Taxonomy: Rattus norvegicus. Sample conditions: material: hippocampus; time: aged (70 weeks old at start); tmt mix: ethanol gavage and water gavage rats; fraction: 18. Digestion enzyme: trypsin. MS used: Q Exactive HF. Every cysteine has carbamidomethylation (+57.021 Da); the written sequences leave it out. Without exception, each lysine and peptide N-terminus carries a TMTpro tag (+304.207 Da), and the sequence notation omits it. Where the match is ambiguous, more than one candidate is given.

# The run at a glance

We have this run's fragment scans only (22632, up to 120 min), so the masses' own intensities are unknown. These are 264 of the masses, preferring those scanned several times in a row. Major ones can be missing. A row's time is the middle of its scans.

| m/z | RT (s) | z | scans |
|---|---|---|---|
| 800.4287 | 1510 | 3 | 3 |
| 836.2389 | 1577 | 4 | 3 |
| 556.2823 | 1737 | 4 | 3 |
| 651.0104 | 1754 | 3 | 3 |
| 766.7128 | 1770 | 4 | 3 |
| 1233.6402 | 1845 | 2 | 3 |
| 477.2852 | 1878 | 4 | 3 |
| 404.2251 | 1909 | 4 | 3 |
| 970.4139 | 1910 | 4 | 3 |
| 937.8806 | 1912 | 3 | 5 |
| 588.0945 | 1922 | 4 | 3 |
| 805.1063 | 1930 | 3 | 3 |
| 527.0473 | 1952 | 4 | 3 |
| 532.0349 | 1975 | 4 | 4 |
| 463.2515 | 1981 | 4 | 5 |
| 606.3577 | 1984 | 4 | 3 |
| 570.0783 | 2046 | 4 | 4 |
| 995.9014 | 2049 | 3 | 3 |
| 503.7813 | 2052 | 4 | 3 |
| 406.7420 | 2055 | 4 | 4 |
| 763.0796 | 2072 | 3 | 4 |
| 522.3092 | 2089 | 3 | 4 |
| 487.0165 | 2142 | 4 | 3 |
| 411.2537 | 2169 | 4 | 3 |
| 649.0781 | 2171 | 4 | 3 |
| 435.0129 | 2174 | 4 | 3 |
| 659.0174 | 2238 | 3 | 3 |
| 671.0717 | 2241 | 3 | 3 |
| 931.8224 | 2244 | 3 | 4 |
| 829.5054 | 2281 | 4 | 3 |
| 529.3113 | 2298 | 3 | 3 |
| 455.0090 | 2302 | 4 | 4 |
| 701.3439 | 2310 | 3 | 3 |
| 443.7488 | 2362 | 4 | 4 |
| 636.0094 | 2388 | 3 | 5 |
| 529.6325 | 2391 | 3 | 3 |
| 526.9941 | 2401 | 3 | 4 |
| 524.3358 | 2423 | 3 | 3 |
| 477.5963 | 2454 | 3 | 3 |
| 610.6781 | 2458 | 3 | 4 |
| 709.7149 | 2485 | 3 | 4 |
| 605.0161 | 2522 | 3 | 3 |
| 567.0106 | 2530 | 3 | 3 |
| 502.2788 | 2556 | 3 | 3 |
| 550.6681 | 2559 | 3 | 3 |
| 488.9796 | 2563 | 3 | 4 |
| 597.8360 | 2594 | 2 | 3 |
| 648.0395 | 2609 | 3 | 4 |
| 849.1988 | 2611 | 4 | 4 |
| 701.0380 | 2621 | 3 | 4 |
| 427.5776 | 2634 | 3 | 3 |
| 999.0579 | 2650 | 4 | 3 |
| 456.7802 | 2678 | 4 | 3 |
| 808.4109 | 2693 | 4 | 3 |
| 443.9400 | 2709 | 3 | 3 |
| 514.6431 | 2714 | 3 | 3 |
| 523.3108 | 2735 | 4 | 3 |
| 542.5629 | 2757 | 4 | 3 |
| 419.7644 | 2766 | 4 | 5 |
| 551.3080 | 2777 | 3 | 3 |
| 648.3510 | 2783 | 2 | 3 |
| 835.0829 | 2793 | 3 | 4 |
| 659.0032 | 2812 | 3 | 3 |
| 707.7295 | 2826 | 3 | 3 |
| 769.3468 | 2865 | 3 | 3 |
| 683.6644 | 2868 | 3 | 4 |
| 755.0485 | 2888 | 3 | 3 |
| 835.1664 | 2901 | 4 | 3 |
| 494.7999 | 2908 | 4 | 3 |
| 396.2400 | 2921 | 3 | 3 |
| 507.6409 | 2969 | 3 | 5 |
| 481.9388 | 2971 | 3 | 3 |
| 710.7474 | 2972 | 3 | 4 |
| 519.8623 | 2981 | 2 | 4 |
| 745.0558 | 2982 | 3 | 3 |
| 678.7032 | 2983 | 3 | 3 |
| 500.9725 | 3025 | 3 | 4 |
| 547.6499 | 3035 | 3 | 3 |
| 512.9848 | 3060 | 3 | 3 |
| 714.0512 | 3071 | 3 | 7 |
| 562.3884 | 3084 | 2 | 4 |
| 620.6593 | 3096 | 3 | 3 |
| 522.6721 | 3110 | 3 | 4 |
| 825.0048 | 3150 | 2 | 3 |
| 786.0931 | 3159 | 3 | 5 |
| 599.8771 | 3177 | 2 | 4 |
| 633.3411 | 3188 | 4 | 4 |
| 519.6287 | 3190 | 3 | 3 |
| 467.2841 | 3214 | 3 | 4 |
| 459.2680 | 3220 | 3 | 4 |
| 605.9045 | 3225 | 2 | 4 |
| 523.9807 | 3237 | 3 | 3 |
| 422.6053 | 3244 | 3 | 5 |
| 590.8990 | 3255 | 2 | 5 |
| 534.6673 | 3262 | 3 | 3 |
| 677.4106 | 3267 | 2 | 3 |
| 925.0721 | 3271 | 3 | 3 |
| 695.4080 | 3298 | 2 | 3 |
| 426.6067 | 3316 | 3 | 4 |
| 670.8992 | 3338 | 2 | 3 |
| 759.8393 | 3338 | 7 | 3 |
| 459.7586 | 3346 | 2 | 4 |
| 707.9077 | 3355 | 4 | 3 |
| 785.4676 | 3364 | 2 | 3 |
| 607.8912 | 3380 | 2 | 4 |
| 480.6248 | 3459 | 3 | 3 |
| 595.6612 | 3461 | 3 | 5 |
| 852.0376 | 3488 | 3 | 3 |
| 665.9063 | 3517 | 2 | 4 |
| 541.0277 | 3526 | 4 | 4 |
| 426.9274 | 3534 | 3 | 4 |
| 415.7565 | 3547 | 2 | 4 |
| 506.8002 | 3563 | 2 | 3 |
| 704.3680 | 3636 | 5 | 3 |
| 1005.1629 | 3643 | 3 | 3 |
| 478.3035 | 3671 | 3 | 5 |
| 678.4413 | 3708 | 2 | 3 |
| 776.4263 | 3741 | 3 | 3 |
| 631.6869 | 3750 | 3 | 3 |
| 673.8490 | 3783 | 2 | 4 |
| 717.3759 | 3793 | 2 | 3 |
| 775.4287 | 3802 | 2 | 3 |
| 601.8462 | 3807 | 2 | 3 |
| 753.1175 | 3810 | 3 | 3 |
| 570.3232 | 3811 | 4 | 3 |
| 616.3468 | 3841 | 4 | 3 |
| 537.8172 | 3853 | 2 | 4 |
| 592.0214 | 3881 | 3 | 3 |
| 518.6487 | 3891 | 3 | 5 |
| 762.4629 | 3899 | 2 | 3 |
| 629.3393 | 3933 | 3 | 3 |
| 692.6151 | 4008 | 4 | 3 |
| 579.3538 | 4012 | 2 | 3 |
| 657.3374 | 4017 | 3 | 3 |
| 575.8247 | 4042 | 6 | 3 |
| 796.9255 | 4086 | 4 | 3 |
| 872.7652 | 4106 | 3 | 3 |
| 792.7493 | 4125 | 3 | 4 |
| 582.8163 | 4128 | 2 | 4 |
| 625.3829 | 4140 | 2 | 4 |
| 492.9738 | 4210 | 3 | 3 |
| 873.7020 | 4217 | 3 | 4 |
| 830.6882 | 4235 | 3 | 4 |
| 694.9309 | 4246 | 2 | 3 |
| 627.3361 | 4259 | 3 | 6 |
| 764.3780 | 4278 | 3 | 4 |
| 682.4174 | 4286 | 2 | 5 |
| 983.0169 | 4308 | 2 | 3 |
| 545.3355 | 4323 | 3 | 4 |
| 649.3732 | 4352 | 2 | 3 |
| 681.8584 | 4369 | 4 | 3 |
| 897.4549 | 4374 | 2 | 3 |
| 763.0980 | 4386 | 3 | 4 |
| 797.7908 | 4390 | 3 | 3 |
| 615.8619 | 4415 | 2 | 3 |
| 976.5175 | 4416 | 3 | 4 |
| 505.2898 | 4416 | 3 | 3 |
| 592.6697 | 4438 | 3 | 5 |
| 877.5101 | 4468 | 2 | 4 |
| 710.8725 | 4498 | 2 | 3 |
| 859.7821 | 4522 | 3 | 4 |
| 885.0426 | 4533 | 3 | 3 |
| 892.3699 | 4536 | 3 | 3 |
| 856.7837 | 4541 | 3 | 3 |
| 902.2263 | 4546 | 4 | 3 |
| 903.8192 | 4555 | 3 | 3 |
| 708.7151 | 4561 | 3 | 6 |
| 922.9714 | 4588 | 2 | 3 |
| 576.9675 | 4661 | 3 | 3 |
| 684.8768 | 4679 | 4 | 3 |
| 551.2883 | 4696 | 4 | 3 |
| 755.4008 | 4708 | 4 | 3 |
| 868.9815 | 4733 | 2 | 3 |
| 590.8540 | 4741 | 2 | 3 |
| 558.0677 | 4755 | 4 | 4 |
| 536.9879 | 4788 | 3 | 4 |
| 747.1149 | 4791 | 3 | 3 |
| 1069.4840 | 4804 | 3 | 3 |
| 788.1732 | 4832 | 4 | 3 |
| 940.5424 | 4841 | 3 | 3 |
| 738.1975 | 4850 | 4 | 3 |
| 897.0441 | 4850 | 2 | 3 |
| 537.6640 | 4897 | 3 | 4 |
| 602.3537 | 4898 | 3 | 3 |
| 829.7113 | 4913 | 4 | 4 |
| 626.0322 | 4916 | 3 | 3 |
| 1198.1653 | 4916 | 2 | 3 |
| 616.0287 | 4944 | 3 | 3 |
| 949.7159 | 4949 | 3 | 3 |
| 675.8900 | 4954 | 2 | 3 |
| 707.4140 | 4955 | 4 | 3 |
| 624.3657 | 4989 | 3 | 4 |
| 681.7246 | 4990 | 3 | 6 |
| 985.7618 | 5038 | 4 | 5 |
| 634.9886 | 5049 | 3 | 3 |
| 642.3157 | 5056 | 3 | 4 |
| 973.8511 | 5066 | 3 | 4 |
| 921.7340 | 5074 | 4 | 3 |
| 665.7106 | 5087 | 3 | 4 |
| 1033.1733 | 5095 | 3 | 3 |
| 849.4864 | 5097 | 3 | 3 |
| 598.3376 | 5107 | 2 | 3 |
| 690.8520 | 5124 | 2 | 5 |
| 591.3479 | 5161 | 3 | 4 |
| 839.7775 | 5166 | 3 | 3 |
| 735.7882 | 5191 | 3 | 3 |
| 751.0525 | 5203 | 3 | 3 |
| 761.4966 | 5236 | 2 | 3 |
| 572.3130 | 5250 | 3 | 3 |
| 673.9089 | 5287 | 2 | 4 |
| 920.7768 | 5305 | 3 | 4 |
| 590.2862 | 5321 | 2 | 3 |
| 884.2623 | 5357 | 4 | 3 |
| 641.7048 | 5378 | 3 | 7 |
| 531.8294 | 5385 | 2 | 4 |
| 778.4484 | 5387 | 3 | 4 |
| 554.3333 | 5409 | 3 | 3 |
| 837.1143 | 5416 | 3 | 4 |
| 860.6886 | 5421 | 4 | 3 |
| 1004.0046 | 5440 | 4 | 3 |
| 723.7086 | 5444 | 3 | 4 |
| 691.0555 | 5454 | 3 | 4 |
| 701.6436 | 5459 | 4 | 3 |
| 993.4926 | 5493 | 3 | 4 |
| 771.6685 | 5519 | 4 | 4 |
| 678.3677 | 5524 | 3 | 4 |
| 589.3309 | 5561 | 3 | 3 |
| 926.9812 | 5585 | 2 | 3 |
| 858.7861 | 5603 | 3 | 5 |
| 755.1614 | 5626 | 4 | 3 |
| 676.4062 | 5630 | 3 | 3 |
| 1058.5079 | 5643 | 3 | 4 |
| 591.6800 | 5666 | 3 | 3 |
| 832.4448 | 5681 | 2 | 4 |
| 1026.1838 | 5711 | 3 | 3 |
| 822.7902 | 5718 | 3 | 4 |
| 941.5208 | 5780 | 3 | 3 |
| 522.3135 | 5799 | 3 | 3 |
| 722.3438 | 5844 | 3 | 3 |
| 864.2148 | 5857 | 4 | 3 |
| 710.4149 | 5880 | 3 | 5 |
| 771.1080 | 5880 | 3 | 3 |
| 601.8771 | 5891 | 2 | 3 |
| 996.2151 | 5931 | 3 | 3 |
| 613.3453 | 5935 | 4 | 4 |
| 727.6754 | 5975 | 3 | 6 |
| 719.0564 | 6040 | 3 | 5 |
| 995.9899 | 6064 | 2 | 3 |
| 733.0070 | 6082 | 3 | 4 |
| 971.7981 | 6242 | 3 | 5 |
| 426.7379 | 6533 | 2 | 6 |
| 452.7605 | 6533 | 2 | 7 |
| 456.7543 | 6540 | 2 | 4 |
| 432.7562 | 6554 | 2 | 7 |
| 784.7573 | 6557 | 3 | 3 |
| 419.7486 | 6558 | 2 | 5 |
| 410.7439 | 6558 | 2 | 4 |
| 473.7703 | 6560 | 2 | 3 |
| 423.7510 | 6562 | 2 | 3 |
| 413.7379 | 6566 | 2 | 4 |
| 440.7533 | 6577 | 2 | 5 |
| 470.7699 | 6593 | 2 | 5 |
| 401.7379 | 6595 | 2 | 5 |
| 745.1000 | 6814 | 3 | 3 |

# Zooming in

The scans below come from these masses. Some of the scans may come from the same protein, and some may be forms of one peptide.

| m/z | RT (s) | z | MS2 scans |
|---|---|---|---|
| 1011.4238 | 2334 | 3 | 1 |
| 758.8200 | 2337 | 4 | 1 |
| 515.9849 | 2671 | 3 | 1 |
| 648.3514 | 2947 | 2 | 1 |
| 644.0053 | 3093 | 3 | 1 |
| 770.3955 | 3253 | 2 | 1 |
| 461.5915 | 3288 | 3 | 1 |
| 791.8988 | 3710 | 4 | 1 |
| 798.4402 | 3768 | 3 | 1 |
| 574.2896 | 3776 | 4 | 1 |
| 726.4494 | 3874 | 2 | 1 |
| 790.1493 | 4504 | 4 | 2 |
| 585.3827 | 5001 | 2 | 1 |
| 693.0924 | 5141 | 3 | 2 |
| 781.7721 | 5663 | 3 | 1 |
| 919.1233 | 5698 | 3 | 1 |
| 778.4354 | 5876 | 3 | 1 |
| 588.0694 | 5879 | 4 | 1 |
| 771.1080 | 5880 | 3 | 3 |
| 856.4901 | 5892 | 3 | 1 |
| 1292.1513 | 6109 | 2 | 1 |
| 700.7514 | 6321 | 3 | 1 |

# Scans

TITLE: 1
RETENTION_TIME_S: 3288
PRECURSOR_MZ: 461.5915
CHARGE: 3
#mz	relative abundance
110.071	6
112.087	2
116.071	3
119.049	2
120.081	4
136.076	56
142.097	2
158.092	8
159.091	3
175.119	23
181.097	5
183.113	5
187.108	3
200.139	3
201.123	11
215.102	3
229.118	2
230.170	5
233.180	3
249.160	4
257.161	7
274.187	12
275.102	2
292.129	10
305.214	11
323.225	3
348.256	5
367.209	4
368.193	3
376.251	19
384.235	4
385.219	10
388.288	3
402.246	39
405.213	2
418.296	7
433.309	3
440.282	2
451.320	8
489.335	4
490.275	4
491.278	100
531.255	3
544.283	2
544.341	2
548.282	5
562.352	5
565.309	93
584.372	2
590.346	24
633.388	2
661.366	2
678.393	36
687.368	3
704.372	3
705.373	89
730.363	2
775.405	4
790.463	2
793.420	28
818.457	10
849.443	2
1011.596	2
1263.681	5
Candidate sequences: {"ADVDLYQVR": 0.99}
Annotation:
mz,ion
112.09,imm R-NH3
136.08,imm Y
158.09,y1-NH3
175.12,y1
187.11,int(DV-CO)
201.12,int(DL-CO)
215.10,int(DV)
229.12,int(DL)
257.16,y2-NH3
274.19,y2
292.13,int(YQ)
305.21,tag ion
348.26,a1
376.25,b1
384.24,y3-H2O
385.22,y3-NH3
402.25,y3
405.21,int(LYQ)
491.28,b2
548.28,y4-NH3
562.35,a3
565.31,y4
590.35,b3
661.37,y5-NH3
678.39,y5
687.37,b4-H2O
705.37,b4
775.41,y6-H2O
790.46,a5
793.42,y6
818.46,b5

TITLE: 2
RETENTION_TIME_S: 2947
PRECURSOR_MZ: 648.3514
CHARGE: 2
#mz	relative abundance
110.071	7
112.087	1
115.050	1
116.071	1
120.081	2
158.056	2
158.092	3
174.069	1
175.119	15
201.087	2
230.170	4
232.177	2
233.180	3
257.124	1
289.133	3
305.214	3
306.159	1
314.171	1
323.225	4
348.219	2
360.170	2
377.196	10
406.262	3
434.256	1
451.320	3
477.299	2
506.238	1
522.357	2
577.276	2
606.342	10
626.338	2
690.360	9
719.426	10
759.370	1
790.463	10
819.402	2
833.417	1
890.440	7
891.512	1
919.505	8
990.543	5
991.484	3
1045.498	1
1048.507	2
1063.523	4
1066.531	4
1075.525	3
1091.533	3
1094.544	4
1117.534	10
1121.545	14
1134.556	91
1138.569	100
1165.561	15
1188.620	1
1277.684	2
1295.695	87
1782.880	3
Candidate sequences: {"TAELAEAMR": 0.99}
Annotation:
mz,ion
112.09,imm R-NH3
158.09,y1-NH3
175.12,y1
289.13,y2-NH3
305.21,tag ion
306.16,y2
314.17,int(AEL)
360.17,y3-NH3
377.20,y3
406.26,b1
477.30,b2
506.24,y4
577.28,y5
606.34,b3
690.36,y6
719.43,b4
790.46,b5
819.40,y7
890.44,y8
891.51,a6
919.51,b6
990.54,b7
1295.70,p

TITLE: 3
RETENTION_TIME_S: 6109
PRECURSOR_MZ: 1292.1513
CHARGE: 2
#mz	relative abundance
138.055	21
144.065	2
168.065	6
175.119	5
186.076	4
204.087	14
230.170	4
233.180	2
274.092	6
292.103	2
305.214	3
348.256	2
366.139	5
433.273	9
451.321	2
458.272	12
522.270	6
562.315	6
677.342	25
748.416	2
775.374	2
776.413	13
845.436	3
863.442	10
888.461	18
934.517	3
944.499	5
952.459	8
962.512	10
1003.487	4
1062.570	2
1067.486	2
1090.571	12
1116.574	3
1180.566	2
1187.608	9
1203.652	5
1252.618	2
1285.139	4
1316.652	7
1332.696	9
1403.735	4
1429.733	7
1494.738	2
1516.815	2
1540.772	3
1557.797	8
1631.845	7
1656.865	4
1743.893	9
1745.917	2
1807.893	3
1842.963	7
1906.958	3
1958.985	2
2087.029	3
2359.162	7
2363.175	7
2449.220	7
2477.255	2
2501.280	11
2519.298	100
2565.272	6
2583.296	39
Candidate sequences: {"QEDVSVQLEALDIMADM(ox)LSR": 0.98}
Annotation:
mz,ion
175.12,y1
305.21,tag ion
433.27,b1
458.27,y4-CH4SO
522.27,y4
562.32,b2
677.34,b3
748.42,a4
775.37,y7-CH4SO
776.41,b4
845.44,b5-H2O
863.44,b5
888.46,y8-CH4SO
934.52,a6
944.50,b6-H2O
952.46,y8
962.51,b6
1003.49,y9-CH4SO
1062.57,a7
1067.49,y9
1090.57,b7
1116.57,y10-CH4SO
1180.57,y10
1187.61,y11-CH4SO
1203.65,b8
1316.65,y12-CH4SO
1332.70,b9
1403.74,b10
1429.73,y13-CH4SO
1516.82,b11
1557.80,y14-CH4SO
1631.85,b12
1656.87,y15-CH4SO
1743.89,y16-CH4SO
1807.89,y16
1842.96,y17-CH4SO
1906.96,y17
2087.03,y19-CH4SO
2583.30,p

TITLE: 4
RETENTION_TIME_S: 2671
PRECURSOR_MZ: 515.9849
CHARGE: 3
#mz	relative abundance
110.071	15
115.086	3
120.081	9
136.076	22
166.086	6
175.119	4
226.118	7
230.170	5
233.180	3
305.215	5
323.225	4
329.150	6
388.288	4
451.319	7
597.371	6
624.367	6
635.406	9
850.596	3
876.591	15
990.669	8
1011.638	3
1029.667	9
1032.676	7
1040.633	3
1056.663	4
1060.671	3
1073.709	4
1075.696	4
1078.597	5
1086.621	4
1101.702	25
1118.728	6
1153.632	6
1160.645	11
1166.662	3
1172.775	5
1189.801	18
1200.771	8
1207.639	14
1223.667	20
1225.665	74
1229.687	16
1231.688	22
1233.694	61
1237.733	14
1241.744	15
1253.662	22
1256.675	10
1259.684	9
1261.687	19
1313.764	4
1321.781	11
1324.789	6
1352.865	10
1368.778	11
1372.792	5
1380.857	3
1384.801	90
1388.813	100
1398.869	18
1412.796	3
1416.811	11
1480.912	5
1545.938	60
Candidate sequences: {"KRPQVYF": 0.90}
Annotation:
mz,ion
120.08,imm F
136.08,imm Y
166.09,y1
305.22,tag ion
329.15,y2
876.59,b2-NH3
990.67,b3
1101.70,b4-NH3
1118.73,b4
1200.77,b5-NH3
1352.87,a6
1380.86,b6
1545.94,p

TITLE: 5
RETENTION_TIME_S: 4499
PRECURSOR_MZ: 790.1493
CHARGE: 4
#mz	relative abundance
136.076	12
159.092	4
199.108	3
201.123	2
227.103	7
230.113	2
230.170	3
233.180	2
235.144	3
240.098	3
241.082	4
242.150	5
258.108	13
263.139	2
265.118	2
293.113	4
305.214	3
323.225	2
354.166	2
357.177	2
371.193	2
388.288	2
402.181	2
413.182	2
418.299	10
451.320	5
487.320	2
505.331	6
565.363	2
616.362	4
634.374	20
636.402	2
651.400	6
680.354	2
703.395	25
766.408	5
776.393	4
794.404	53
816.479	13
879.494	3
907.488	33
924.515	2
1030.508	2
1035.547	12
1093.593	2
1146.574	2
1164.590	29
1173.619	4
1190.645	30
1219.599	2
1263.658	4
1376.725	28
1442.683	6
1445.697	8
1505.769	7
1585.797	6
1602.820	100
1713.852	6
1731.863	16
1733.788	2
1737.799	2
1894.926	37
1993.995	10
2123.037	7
Candidate sequences: {"LSECLQEVYEPEWPGRDEANK": 0.99}
Annotation:
mz,ion
136.08,imm Y
159.09,imm W
199.11,int(EP-CO)
227.10,int(EP)
230.11,int(QE-CO)
235.14,int(VY-CO)
240.10,int(QE-H2O)
242.15,int(LQ)
258.11,int(QE)
263.14,int(VY)
265.12,int(YE-CO)
293.11,int(YE)
305.21,tag ion
357.18,int(QEV)
371.19,int(LQE)
402.18,int(CLQ)
413.18,int(PEW)
418.30,b1
451.32,y1
487.32,b2-H2O
505.33,b2
565.36,y2
616.36,b3-H2O
634.37,b3
636.40,y3
680.35,y9-NH3(2+)
766.41,a4
776.39,b4-H2O
794.40,b4
879.49,a5
907.49,b5
1035.55,b6
1093.59,y7
1146.57,b7-H2O
1164.59,b7
1173.62,y8-NH3
1190.65,y8
1263.66,b8
1376.73,y9
1505.77,y10
1585.80,y11-NH3
1602.82,y11
1713.85,y12-H2O
1731.86,y12
1894.93,y13
1994.00,y14
2123.04,y15

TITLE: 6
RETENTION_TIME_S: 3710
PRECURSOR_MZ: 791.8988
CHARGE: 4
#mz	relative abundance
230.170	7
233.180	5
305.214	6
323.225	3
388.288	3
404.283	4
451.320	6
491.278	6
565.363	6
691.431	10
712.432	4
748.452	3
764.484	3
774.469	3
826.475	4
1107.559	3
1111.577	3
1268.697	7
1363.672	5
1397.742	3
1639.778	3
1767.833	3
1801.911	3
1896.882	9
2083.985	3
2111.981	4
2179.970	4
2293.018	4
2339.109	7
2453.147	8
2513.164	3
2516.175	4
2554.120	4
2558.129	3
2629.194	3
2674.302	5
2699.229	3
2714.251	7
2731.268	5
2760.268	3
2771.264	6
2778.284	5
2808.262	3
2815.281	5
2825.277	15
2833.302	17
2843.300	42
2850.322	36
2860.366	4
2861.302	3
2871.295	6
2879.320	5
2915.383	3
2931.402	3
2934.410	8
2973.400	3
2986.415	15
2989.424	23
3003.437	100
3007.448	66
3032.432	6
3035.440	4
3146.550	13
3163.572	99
Candidate sequences: unassigned

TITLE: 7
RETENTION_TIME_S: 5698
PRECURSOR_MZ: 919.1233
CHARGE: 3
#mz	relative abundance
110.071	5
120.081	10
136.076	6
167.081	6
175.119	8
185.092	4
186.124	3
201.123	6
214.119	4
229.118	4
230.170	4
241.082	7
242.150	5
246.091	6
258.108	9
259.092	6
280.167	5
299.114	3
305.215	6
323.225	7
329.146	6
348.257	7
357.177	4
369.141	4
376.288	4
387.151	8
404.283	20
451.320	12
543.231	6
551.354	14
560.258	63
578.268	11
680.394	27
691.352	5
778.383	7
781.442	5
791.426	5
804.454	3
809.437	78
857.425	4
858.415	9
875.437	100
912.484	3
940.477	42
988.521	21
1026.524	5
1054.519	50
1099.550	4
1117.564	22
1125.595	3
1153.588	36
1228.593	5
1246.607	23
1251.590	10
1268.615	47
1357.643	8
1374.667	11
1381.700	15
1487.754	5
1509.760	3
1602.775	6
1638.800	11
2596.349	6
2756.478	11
Candidate sequences: {"VFEEMNVDLQEELPSLW(ox)NSR": 0.70, "none of these": 0.30}
Annotation:
mz,ion
120.08,imm F
167.08,int(PS-H2O)
175.12,y1
185.09,int(PS)
186.12,int(NV-CO)
201.12,int(SL)
214.12,int(NV)
229.12,int(DL)
241.08,int(EE-H2O)
242.15,int(LQ)
246.09,int(MN)
258.11,int(QE)
259.09,int(EE)
305.22,tag ion
329.15,int(NVD)
357.18,int(DLQ)
369.14,int(QEE-H2O)
376.29,a1
387.15,int(QEE)
404.28,b1
551.35,b2
560.26,y4-H2O
578.27,y4
680.39,b3
691.35,y5
778.38,y6
781.44,a4
791.43,b4-H2O
809.44,b4
857.43,y7-H2O
858.42,y7-NH3
875.44,y7
912.48,a5
940.48,b5
988.52,y8
1026.52,a6
1054.52,b6
1099.55,y9-H2O
1117.56,y9
1125.60,a7
1153.59,b7
1228.59,y10-H2O
1246.61,y10
1251.59,b8-NH3
1268.62,b8
1357.64,y11-NH3
1374.67,y11
1381.70,b9
1487.75,y12
1509.76,b10
1602.78,y13
1638.80,b11

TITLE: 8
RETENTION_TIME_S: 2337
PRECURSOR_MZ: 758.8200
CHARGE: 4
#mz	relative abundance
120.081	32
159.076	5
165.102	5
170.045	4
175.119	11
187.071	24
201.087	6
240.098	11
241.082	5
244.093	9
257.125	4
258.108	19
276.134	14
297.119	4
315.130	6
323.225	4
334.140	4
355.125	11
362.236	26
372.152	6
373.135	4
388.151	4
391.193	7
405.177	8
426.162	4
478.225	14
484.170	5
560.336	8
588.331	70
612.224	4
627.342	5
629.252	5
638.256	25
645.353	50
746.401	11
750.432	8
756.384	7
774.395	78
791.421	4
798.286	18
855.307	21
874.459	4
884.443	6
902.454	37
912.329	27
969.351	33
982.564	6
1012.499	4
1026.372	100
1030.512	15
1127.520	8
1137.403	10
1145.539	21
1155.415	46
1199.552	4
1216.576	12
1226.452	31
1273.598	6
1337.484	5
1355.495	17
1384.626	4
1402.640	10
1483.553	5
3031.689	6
Candidate sequences: {"GPEGEQQDAGEFQEAEGGGGCCSSER": 0.99}
Annotation:
mz,ion
120.08,imm F
159.08,int(EG-CO)
175.12,y1
187.07,int(EG)
201.09,int(EA)
240.10,int(EQ-H2O)
244.09,int(QD)
257.13,int(QQ)
258.11,int(EQ)
276.13,int(FQ)
297.12,int(GEQ-H2O)
315.13,int(GEQ)
334.14,int(GEF)
362.24,b1
372.15,int(QQD)
373.14,int(DAGE)
391.19,y3
405.18,int(EFQ)
478.23,y4
560.34,a3
588.33,b3
627.34,b4-H2O
638.26,y5
645.35,b4
746.40,a5
756.38,b5-H2O
774.40,b5
798.29,y6
855.31,y7
874.46,a6
884.44,b6-H2O
902.45,b6
912.33,y8
969.35,y9
1012.50,b7-H2O
1026.37,y10
1030.51,b7
1127.52,b8-H2O
1137.40,y11-H2O
1145.54,b8
1155.42,y11
1199.55,b9-NH3
1216.58,b9
1226.45,y12
1273.60,b10
1337.48,y13-H2O
1355.50,y13
1384.63,b11-H2O
1402.64,b11
1483.55,y14

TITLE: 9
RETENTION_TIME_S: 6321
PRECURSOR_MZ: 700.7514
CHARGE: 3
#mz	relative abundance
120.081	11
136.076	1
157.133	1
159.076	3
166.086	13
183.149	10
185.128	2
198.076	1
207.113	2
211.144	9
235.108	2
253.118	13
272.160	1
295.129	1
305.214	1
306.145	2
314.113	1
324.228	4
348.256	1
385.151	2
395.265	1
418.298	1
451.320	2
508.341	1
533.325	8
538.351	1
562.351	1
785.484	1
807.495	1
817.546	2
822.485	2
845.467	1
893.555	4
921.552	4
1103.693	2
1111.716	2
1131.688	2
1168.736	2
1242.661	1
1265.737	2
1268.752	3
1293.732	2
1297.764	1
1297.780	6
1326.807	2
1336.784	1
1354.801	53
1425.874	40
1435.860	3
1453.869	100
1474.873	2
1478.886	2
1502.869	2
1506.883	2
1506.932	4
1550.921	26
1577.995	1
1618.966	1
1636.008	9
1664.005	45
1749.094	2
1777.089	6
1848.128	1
Candidate sequences: {"IDLRPVLGEGVPILASF": 0.99}
Annotation:
mz,ion
120.08,imm F
157.13,int(LA-CO)
159.08,int(AS)
166.09,y1
183.15,int(PI-CO)
185.13,int(LA)
211.14,int(PI)
235.11,y2-H2O
253.12,y2
272.16,int(LAS)
305.21,tag ion
306.15,y3-H2O
324.23,int(PIL)
395.27,int(PILA)
418.30,b1
533.33,b2
785.48,b4-NH3
1111.72,b7
1168.74,b8
1297.78,b9
1326.81,a10
1336.78,b10-H2O
1354.80,b10
1425.87,a11
1435.86,b11-H2O
1453.87,b11
1550.92,b12
1636.01,a13
1664.01,b13
1749.09,a14
1777.09,b14
1848.13,b15

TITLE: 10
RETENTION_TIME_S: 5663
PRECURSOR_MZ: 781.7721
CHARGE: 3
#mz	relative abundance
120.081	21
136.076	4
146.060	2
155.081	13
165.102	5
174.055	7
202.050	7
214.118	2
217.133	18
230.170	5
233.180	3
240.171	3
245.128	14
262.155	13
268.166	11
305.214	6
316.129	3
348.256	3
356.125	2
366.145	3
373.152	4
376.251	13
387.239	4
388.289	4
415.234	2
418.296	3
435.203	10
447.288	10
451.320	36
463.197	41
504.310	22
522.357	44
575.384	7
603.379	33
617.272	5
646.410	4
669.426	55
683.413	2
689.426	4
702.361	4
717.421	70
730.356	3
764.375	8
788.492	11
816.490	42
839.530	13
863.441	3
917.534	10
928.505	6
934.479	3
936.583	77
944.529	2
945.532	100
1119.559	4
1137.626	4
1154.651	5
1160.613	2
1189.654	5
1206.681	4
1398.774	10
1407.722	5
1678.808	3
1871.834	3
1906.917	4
Candidate sequences: {"AAGVNVEPFW(diox)PGLFAK": 0.90}
Annotation:
mz,ion
120.08,imm F
155.08,int(PG)
214.12,int(VN)
217.13,int(PF-CO)
245.13,int(PF)
268.17,int(PGL)
305.21,tag ion
316.13,int(W(diox)P)
348.26,a1
366.15,int(FW(diox))
373.15,int(W(diox)PG)
376.25,b1
415.23,int(PGLF)
447.29,b2
451.32,y1
463.20,int(PFW(diox))
504.31,b3
522.36,y2
575.38,a4
603.38,b4
617.27,int(PFW(diox)PG)
669.43,y3
689.43,a5
717.42,b5
730.36,int(PFW(diox)PGL)
788.49,a6
816.49,b6
839.53,y5
917.53,a7
928.51,b7-NH3
936.58,y6
945.53,b7
1137.63,y7-NH3
1154.65,y7
1189.65,b9
1398.77,y9
1407.72,b10

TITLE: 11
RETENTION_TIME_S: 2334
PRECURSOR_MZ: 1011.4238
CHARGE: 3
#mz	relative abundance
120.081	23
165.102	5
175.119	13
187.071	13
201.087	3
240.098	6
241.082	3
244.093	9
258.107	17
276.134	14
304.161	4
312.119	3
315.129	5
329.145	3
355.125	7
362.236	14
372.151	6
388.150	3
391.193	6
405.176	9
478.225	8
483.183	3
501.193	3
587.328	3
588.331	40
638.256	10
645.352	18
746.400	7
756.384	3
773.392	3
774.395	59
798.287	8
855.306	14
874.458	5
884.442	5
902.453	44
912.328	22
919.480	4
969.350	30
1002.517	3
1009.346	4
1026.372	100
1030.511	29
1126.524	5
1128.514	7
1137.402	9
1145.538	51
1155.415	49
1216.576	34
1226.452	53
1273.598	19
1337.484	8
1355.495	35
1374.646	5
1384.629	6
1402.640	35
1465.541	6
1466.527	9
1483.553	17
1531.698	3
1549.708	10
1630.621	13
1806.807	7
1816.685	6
Same neutral mass as scan 8, in a different charge state and at about the same time. Shared peaks include scan 8's y7, y8, y9, y10, y11, y12, y13 and y14.
Candidate sequences: {"GPEGEQQDAGEFQEAEGGGGCCSSER": 0.99}
Annotation:
mz,ion
120.08,imm F
175.12,y1
187.07,int(EG)
201.09,int(EA)
240.10,int(EQ-H2O)
244.09,int(QD)
258.11,int(EQ)
276.13,int(FQ)
304.16,y2
315.13,int(GEQ)
329.15,int(QEA)
362.24,b1
372.15,int(QQD)
391.19,y3
405.18,int(EFQ)
478.23,y4
501.19,int(EQQD)
588.33,b3
638.26,y5
645.35,b4
746.40,a5
756.38,b5-H2O
774.40,b5
798.29,y6
855.31,y7
874.46,a6
884.44,b6-H2O
902.45,b6
912.33,y8
969.35,y9
1002.52,a7
1009.35,y10-NH3
1026.37,y10
1030.51,b7
1128.51,b8-NH3
1137.40,y11-H2O
1145.54,b8
1155.42,y11
1216.58,b9
1226.45,y12
1273.60,b10
1337.48,y13-H2O
1355.50,y13
1374.65,a11
1384.63,b11-H2O
1402.64,b11
1465.54,y14-H2O
1466.53,y14-NH3
1483.55,y14
1531.70,b12-H2O
1549.71,b12
1630.62,y15
1806.81,b14
1816.69,y17

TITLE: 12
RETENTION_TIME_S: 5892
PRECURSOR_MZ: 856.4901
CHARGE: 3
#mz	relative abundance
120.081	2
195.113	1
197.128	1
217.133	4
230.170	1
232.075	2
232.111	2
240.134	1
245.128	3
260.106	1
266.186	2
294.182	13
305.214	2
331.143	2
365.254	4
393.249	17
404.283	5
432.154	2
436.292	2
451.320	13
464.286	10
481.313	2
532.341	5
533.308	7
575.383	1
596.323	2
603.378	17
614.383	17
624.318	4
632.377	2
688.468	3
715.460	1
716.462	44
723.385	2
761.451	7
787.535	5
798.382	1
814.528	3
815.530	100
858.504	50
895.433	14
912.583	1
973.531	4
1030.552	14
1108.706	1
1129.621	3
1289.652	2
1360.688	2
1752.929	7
Candidate sequences: {"VQALVPPVVACVGDPFYK": 0.99}
Annotation:
mz,ion
120.08,imm F
195.11,int(PP)
197.13,int(VP)
217.13,int(PF-CO)
232.08,int(AC)
232.11,int(CV-CO)
245.13,int(PF)
260.11,int(CV)
294.18,int(VPP)
305.21,tag ion
331.14,int(VAC)
393.25,int(VPPV)
404.28,b1
432.15,int(CVGD)
451.32,y1
464.29,int(PPVVA)
532.34,b2
575.38,a3
603.38,b3
614.38,y2
624.32,int(PPVVAC)
688.47,a4
716.46,b4
761.45,y3
787.54,a5
815.53,b5
858.50,y4
912.58,b6
973.53,y5
1030.55,y6
1108.71,b8
1129.62,y7
1289.65,y8
1360.69,y9
1752.93,y13

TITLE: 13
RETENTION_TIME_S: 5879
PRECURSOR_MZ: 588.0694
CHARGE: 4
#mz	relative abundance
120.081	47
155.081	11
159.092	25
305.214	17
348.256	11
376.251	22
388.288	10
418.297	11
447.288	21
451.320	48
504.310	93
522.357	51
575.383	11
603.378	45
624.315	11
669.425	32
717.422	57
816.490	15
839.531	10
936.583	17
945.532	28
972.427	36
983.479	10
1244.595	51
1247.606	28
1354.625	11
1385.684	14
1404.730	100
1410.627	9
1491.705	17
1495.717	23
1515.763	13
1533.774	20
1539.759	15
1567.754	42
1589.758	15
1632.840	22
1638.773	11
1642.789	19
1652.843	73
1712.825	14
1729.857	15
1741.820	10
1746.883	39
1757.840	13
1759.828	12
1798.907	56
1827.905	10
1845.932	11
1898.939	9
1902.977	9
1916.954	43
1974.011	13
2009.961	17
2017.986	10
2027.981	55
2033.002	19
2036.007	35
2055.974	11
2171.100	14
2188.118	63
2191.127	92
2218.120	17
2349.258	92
Against scan 10, the neutral mass is about 5.95 Da heavier. Recurring here: scan 10's b4, b5, b6, y1, y2, y3, y5 and y6.
Candidate sequences: {"AAGVNVEPFWPGLFAK and a calcium ion in place of two protons (+37.947 Da), position not fixed by the fragments": 0.90}
Annotation:
mz,ion
120.08,imm F
159.09,imm W
305.21,tag ion
348.26,a1
376.25,b1
447.29,b2
451.32,y1
504.31,b3
522.36,y2
575.38,a4
603.38,b4
669.43,y3
717.42,b5
816.49,b6
839.53,y5
936.58,y6
983.48,b7
1515.76,y10-H2O
1533.77,y10
1539.76,a12
1567.75,b12
1632.84,y11
1729.86,y12-NH3
1746.88,y12
1827.91,b14
1898.94,b15
1902.98,y14
1974.01,y15
2349.26,p

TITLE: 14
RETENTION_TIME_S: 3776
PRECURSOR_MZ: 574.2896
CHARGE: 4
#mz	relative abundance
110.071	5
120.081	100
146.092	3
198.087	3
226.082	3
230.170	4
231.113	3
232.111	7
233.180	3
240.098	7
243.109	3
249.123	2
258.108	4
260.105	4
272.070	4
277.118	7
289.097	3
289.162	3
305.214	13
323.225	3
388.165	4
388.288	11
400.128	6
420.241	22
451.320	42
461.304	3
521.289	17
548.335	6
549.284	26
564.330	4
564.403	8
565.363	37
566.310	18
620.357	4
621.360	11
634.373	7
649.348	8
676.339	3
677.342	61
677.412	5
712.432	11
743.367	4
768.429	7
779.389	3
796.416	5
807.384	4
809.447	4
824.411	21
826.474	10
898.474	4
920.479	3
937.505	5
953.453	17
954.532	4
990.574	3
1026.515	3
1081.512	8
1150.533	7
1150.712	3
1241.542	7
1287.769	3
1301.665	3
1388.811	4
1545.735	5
Candidate sequences: {"DEQFEQCVQNFNK": 0.99}
Annotation:
mz,ion
120.08,imm F
232.11,int(CV-CO)
240.10,int(EQ-H2O)
243.11,int(QN)
249.12,int(FE-CO)
258.11,int(EQ)
260.11,int(CV)
277.12,int(FE)
289.10,int(QC)
305.21,tag ion
388.17,int(QCV)
420.24,b1
451.32,y1
521.29,a2
548.34,y2-NH3
549.28,b2
565.36,y2
649.35,a3
677.34,b3
712.43,y3
796.42,a4
807.38,b4-NH3
809.45,y4-NH3
824.41,b4
826.47,y4
937.51,y5-NH3
953.45,b5
954.53,y5
1081.51,b6
1241.54,b7

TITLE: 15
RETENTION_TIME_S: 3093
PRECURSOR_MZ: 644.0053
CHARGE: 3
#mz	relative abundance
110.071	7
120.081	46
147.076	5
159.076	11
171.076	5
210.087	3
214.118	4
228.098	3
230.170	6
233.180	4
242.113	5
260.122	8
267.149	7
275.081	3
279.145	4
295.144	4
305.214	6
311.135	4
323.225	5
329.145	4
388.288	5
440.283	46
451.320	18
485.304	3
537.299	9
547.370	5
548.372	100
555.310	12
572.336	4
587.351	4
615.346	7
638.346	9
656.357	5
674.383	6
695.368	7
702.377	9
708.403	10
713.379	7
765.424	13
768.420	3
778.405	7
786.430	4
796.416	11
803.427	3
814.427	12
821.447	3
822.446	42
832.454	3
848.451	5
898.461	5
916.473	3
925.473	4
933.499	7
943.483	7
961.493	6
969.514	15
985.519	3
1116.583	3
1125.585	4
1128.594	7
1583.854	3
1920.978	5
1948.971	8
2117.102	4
Candidate sequences: {"TGTSYFFGGCPK": 0.99}
Annotation:
mz,ion
120.08,imm F
159.08,int(GT)
267.15,int(FF-CO)
275.08,int(GGC)
295.14,int(FF)
305.21,tag ion
451.32,y1
548.37,y2
708.40,y3
765.42,y4
786.43,a5
796.42,b5-H2O
814.43,b5
822.45,y5
933.50,a6
943.48,b6-H2O
961.49,b6
969.51,y6
1116.58,y7

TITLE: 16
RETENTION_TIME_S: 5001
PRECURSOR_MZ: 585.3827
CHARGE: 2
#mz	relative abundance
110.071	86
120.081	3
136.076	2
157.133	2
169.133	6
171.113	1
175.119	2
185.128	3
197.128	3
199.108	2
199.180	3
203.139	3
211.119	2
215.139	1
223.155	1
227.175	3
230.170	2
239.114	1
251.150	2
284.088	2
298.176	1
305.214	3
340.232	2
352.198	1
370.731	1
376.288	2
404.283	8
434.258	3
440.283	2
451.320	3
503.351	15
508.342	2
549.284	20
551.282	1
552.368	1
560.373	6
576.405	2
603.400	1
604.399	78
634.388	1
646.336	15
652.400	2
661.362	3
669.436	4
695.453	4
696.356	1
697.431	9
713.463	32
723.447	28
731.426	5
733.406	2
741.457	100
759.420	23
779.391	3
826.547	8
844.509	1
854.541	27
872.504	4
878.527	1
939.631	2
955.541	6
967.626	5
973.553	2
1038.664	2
Candidate sequences: {"VVTHLLAL": 0.99}
Annotation:
mz,ion
110.07,imm H
185.13,y2-H2O
199.18,int(LL-CO)
203.14,y2
211.12,int(TH-CO)
223.16,int(HL-CO)
227.18,int(LL)
239.11,int(TH)
251.15,int(HL)
305.21,tag ion
352.20,int(THL)
376.29,a1
404.28,b1
503.35,b2
576.41,a3
604.40,b3
713.46,a4
723.45,b4-H2O
741.46,b4
826.55,a5
854.54,b5
939.63,a6
967.63,b6
1038.66,b7

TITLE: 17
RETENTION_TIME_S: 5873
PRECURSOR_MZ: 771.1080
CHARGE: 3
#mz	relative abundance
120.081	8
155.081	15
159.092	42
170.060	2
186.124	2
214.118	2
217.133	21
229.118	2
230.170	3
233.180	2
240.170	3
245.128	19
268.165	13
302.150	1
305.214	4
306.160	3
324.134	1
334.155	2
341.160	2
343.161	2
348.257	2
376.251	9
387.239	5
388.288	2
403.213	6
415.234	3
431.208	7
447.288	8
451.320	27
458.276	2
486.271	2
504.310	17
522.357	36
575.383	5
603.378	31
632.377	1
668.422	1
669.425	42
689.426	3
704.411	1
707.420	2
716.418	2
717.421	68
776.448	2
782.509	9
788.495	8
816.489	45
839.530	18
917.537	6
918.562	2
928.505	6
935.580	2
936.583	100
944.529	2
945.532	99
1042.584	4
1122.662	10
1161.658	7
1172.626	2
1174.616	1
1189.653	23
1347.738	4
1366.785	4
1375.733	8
Compared with scan 10, the neutral mass is about 31.99 Da lighter. Shared peaks include that scan's b6, b7, b9, y1, y2, y3, y5 and y6. Shifted by that mass: scan 10's b10 to 1375.73, y7 to 1122.66, y9 to 1366.79.
Candidate sequences: {"AAGVNVEPFWPGLFAK": 0.99}
Annotation:
mz,ion
120.08,imm F
155.08,int(PG)
159.09,imm W
186.12,int(VN-CO)
214.12,int(VN)
217.13,int(PF-CO)
229.12,int(VE)
245.13,int(PF)
268.17,int(PGL)
305.21,tag ion
306.16,int(FW-CO)
334.16,int(FW)
341.16,int(WPG)
343.16,int(NVE)
348.26,a1
376.25,b1
415.23,int(PGLF)
431.21,int(PFW)
447.29,b2
451.32,y1
486.27,int(PGLFA)
504.31,b3
522.36,y2
575.38,a4
603.38,b4
669.43,y3
689.43,a5
717.42,b5
782.51,y4
788.50,a6
816.49,b6
839.53,y5
917.54,a7
928.51,b7-NH3
936.58,y6
945.53,b7
1042.58,b8
1122.66,y7
1161.66,a9
1172.63,b9-NH3
1189.65,b9
1347.74,a10
1366.79,y9
1375.73,b10

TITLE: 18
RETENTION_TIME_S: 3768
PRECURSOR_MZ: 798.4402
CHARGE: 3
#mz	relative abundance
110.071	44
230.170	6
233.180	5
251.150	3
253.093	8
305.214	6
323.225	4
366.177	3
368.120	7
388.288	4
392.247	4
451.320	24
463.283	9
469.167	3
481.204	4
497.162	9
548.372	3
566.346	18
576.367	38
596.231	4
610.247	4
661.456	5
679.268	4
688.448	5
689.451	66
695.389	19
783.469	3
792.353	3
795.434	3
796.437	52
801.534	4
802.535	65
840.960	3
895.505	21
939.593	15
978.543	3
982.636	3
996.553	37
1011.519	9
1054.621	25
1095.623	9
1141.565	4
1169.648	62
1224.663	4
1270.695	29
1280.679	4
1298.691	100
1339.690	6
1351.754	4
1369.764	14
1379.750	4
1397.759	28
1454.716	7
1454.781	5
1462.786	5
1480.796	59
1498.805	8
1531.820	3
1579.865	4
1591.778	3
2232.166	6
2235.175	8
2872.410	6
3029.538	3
Candidate sequences: {"SALILHDDEVTVTEDK": 0.99}
Annotation:
mz,ion
110.07,imm H
251.15,int(LH)
253.09,int(HD)
305.21,tag ion
366.18,int(LHD)
368.12,int(HDD)
392.25,b1
451.32,y1
463.28,b2
481.20,int(LHDD)
497.16,int(HDDE)
548.37,a3
566.35,y2
576.37,b3
661.46,a4
689.45,b4
695.39,y3
796.44,y4
802.54,b5
840.96,b13-H2O(2+)
895.51,y5
939.59,b6
978.54,y6-H2O
996.55,y6
1054.62,b7
1095.62,y7
1169.65,b8
1224.66,y8
1270.70,a9
1280.68,b9-H2O
1298.69,b9
1339.69,y9
1369.76,a10
1379.75,b10-H2O
1397.76,b10
1454.72,y10
1480.80,b11-H2O
1498.81,b11
1579.87,b12-H2O
1591.78,y11

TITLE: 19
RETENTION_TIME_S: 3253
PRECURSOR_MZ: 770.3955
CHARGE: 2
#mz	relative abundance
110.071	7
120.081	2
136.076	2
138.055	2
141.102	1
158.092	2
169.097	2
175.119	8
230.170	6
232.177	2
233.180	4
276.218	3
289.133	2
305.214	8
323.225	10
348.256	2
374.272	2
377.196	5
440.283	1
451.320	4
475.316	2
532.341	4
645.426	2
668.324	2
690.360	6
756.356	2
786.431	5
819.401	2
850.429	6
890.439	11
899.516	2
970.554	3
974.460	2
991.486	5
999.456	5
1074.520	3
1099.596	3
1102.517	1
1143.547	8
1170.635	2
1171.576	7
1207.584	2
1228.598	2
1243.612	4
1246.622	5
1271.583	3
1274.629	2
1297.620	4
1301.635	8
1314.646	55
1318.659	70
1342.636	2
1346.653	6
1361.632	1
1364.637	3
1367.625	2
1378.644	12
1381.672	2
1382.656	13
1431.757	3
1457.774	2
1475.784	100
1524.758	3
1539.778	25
Compared with scan 2, this peptide measures about 244.09 Da heavier. Shared peaks include scan 2's y1, y3, y6, y7 and y8. Shifted by that mass: that scan's b3 to 850.43 (b5 here).
Candidate sequences: {"PM(ox)TAELAEAMR": 0.80, "P(ox)MTAELAEAMR": 0.10}
Same sequence; the site is what is uncertain.
Annotation (first sequence):
mz,ion
158.09,y1-NH3
175.12,y1
289.13,y2-NH3
305.21,tag ion
374.27,a1
377.20,y3
690.36,y6
786.43,b5-CH4SO
819.40,y7
850.43,b5
890.44,y8
899.52,b6-CH4SO
970.55,b7-CH4SO
974.46,y9-NH3
991.49,y9
1074.52,y10-CH4SO
1099.60,b8-CH4SO
1170.64,b9-CH4SO
1539.78,p

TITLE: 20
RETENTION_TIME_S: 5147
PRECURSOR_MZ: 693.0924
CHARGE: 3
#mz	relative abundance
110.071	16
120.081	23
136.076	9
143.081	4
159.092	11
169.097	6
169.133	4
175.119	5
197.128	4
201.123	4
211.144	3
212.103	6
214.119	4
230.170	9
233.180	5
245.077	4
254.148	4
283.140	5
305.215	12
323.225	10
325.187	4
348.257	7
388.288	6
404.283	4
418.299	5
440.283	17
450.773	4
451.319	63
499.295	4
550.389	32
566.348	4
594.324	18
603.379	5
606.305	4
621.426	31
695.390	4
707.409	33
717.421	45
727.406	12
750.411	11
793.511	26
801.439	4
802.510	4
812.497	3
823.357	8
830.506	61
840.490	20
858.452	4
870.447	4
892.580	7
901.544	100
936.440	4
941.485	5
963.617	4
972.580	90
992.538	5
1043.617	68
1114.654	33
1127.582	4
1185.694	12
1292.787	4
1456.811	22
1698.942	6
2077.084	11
Candidate sequences: {"QGLNLAAAAAVTAAVK": 0.99}
Annotation:
mz,ion
143.08,int(AA)
201.12,int(VT)
214.12,int(AAA)
305.22,tag ion
451.32,y1
550.39,y2
603.38,b3
621.43,y3
717.42,b4
793.51,y5
802.51,a5
812.50,b5-H2O
830.51,b5
892.58,y6
901.54,b6
963.62,y7
972.58,b7
1043.62,b8
1114.65,b9
1185.69,b10

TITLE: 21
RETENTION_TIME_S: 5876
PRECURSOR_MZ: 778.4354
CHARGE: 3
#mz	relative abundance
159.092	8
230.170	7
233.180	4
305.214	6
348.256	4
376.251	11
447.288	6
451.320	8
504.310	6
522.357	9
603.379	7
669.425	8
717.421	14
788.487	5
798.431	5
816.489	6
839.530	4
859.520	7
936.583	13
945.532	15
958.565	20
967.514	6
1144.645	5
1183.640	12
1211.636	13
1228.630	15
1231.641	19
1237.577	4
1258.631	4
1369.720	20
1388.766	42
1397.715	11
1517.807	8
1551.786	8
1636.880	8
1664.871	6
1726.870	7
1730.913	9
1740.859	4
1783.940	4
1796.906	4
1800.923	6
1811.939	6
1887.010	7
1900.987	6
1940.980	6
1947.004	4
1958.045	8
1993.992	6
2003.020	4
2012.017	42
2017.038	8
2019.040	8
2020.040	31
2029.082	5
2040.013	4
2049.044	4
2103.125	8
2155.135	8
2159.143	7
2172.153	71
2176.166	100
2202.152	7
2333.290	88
Compared with scan 17, the neutral mass is about 21.98 Da heavier. Shared peaks include scan 17's b4, b5, b6, y1, y2, y3, y5 and y6. Moved by the same mass: scan 17's b7 to 967.51, b9 to 1211.64, b10 to 1397.72.
Candidate sequences: {"AAGVNVEPFWPGLFAK, carrying a sodium ion in place of a proton (+21.982 Da) at an undetermined site": 0.90}
Annotation:
mz,ion
159.09,imm W
305.21,tag ion
348.26,a1
376.25,b1
447.29,b2
451.32,y1
504.31,b3
522.36,y2
603.38,b4
669.43,y3
717.42,b5
816.49,b6
839.53,y5
936.58,y6
967.51,b7
1183.64,a9
1211.64,b9
1369.72,a10
1397.72,b10
1517.81,y10
1551.79,b12
1636.88,a13
1664.87,b13
1730.91,y12
1783.94,a14
1811.94,b14
1887.01,y14
1958.05,y15
2333.29,p

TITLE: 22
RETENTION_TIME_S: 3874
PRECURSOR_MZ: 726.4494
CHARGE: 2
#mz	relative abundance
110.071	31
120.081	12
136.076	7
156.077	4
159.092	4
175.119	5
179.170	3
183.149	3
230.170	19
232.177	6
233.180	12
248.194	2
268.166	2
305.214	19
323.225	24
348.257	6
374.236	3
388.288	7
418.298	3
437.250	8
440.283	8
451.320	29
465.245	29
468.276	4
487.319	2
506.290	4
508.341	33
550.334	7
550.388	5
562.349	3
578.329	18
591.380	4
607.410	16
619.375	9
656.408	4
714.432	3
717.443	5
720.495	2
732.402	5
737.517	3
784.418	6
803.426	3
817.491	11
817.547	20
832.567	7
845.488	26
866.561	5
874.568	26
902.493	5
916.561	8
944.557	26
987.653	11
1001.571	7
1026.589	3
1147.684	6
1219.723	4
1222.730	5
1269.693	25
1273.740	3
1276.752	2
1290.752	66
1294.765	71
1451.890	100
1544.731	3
Candidate sequences: {"CLGPLVGK": 0.99}
Annotation:
mz,ion
268.17,int(LGP)
305.21,tag ion
437.25,a1
451.32,y1
465.25,b1
508.34,y2
550.33,a2
578.33,b2
607.41,y3
717.44,p-H2O(2+)
720.50,y4
732.40,b4
817.49,a5
817.55,y5
845.49,b5
874.57,y6
916.56,a6
944.56,b6
987.65,y7
1001.57,b7
1451.89,p

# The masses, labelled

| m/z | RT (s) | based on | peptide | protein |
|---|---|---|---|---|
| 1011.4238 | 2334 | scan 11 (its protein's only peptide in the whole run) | GPEGEQQDAGEFQEAEGGGGCCSSER | Kcna6 (rests on one peptide) |
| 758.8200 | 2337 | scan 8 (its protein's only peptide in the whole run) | GPEGEQQDAGEFQEAEGGGGCCSSER | Kcna6 (rests on one peptide) |
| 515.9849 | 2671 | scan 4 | KRPQVYF | Reep3 |
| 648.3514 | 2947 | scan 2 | TAELAEAMR | Cntnap1 |
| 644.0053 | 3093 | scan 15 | TGTSYFFGGCPK | Cntnap1 |
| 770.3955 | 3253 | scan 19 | PM(ox)TAELAEAMR (site uncertain) | Cntnap1 |
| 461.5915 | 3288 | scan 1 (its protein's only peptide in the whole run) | ADVDLYQVR | Psmd9 (rests on one peptide) |
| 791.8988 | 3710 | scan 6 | unassigned | - |
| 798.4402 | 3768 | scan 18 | SALILHDDEVTVTEDK | Rplp1 |
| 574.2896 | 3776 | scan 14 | DEQFEQCVQNFNK | Bin1 |
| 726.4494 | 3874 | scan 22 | CLGPLVGK | a variant or close relative of Cand1 |
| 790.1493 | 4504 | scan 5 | LSECLQEVYEPEWPGRDEANK | Bin1 |
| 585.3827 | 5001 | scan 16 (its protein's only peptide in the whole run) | VVTHLLAL | Vat1 (rests on one peptide) |
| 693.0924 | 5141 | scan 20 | QGLNLAAAAAVTAAVK | Reep3 |
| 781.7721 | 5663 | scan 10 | AAGVNVEPFW(diox)PGLFAK | Rplp1 |
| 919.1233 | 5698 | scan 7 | VFEEMNVDLQEELPSLW(ox)NSR (uncertain) | Bin1, if the peptide is right |
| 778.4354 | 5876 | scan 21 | AAGVNVEPFWPGLFAK, carrying a sodium ion in place of a proton (+21.982 Da) at an undetermined site | Rplp1 |
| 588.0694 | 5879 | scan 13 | AAGVNVEPFWPGLFAK with a calcium ion in place of two protons (+37.947 Da); the site is not settled | Rplp1 |
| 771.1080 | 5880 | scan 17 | AAGVNVEPFWPGLFAK | Rplp1 |
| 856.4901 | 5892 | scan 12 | VQALVPPVVACVGDPFYK | Cand1 |
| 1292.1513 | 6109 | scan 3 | QEDVSVQLEALDIMADM(ox)LSR | Cand1 |
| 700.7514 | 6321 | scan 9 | IDLRPVLGEGVPILASF | Cand1 |

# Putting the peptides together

- Scans 2, 15 and 19: 3 peptides of Contactin-associated protein 1 (Cntnap1, P97846). These scans cover residues 479-490 and 1231-1241 of its 1381 residues.
- Scans 3, 9, 12 and 22: 4 peptides of Cullin-associated NEDD8-dissociated protein 1 (Cand1, P97536) or of its close relatives.
- Scans 4 and 20: 2 peptides of Receptor accessory protein 3 (Reep3, A0A8I5ZZG2). These scans cover residues 280-295 and 404-410 of its 410 residues.
- Scans 5 and 14: 2 peptides of Myc box-dependent-interacting protein 1 (Bin1, O08839). These scans cover residues 41-53 and 82-102 of its 588 residues. Scan 7 may belong here too.
- Scans 10, 13, 17, 18 and 21: 2 peptides of Large ribosomal subunit protein P1 (Rplp1, P19944). These scans cover residues 12-27 and 34-49 of its 114 residues.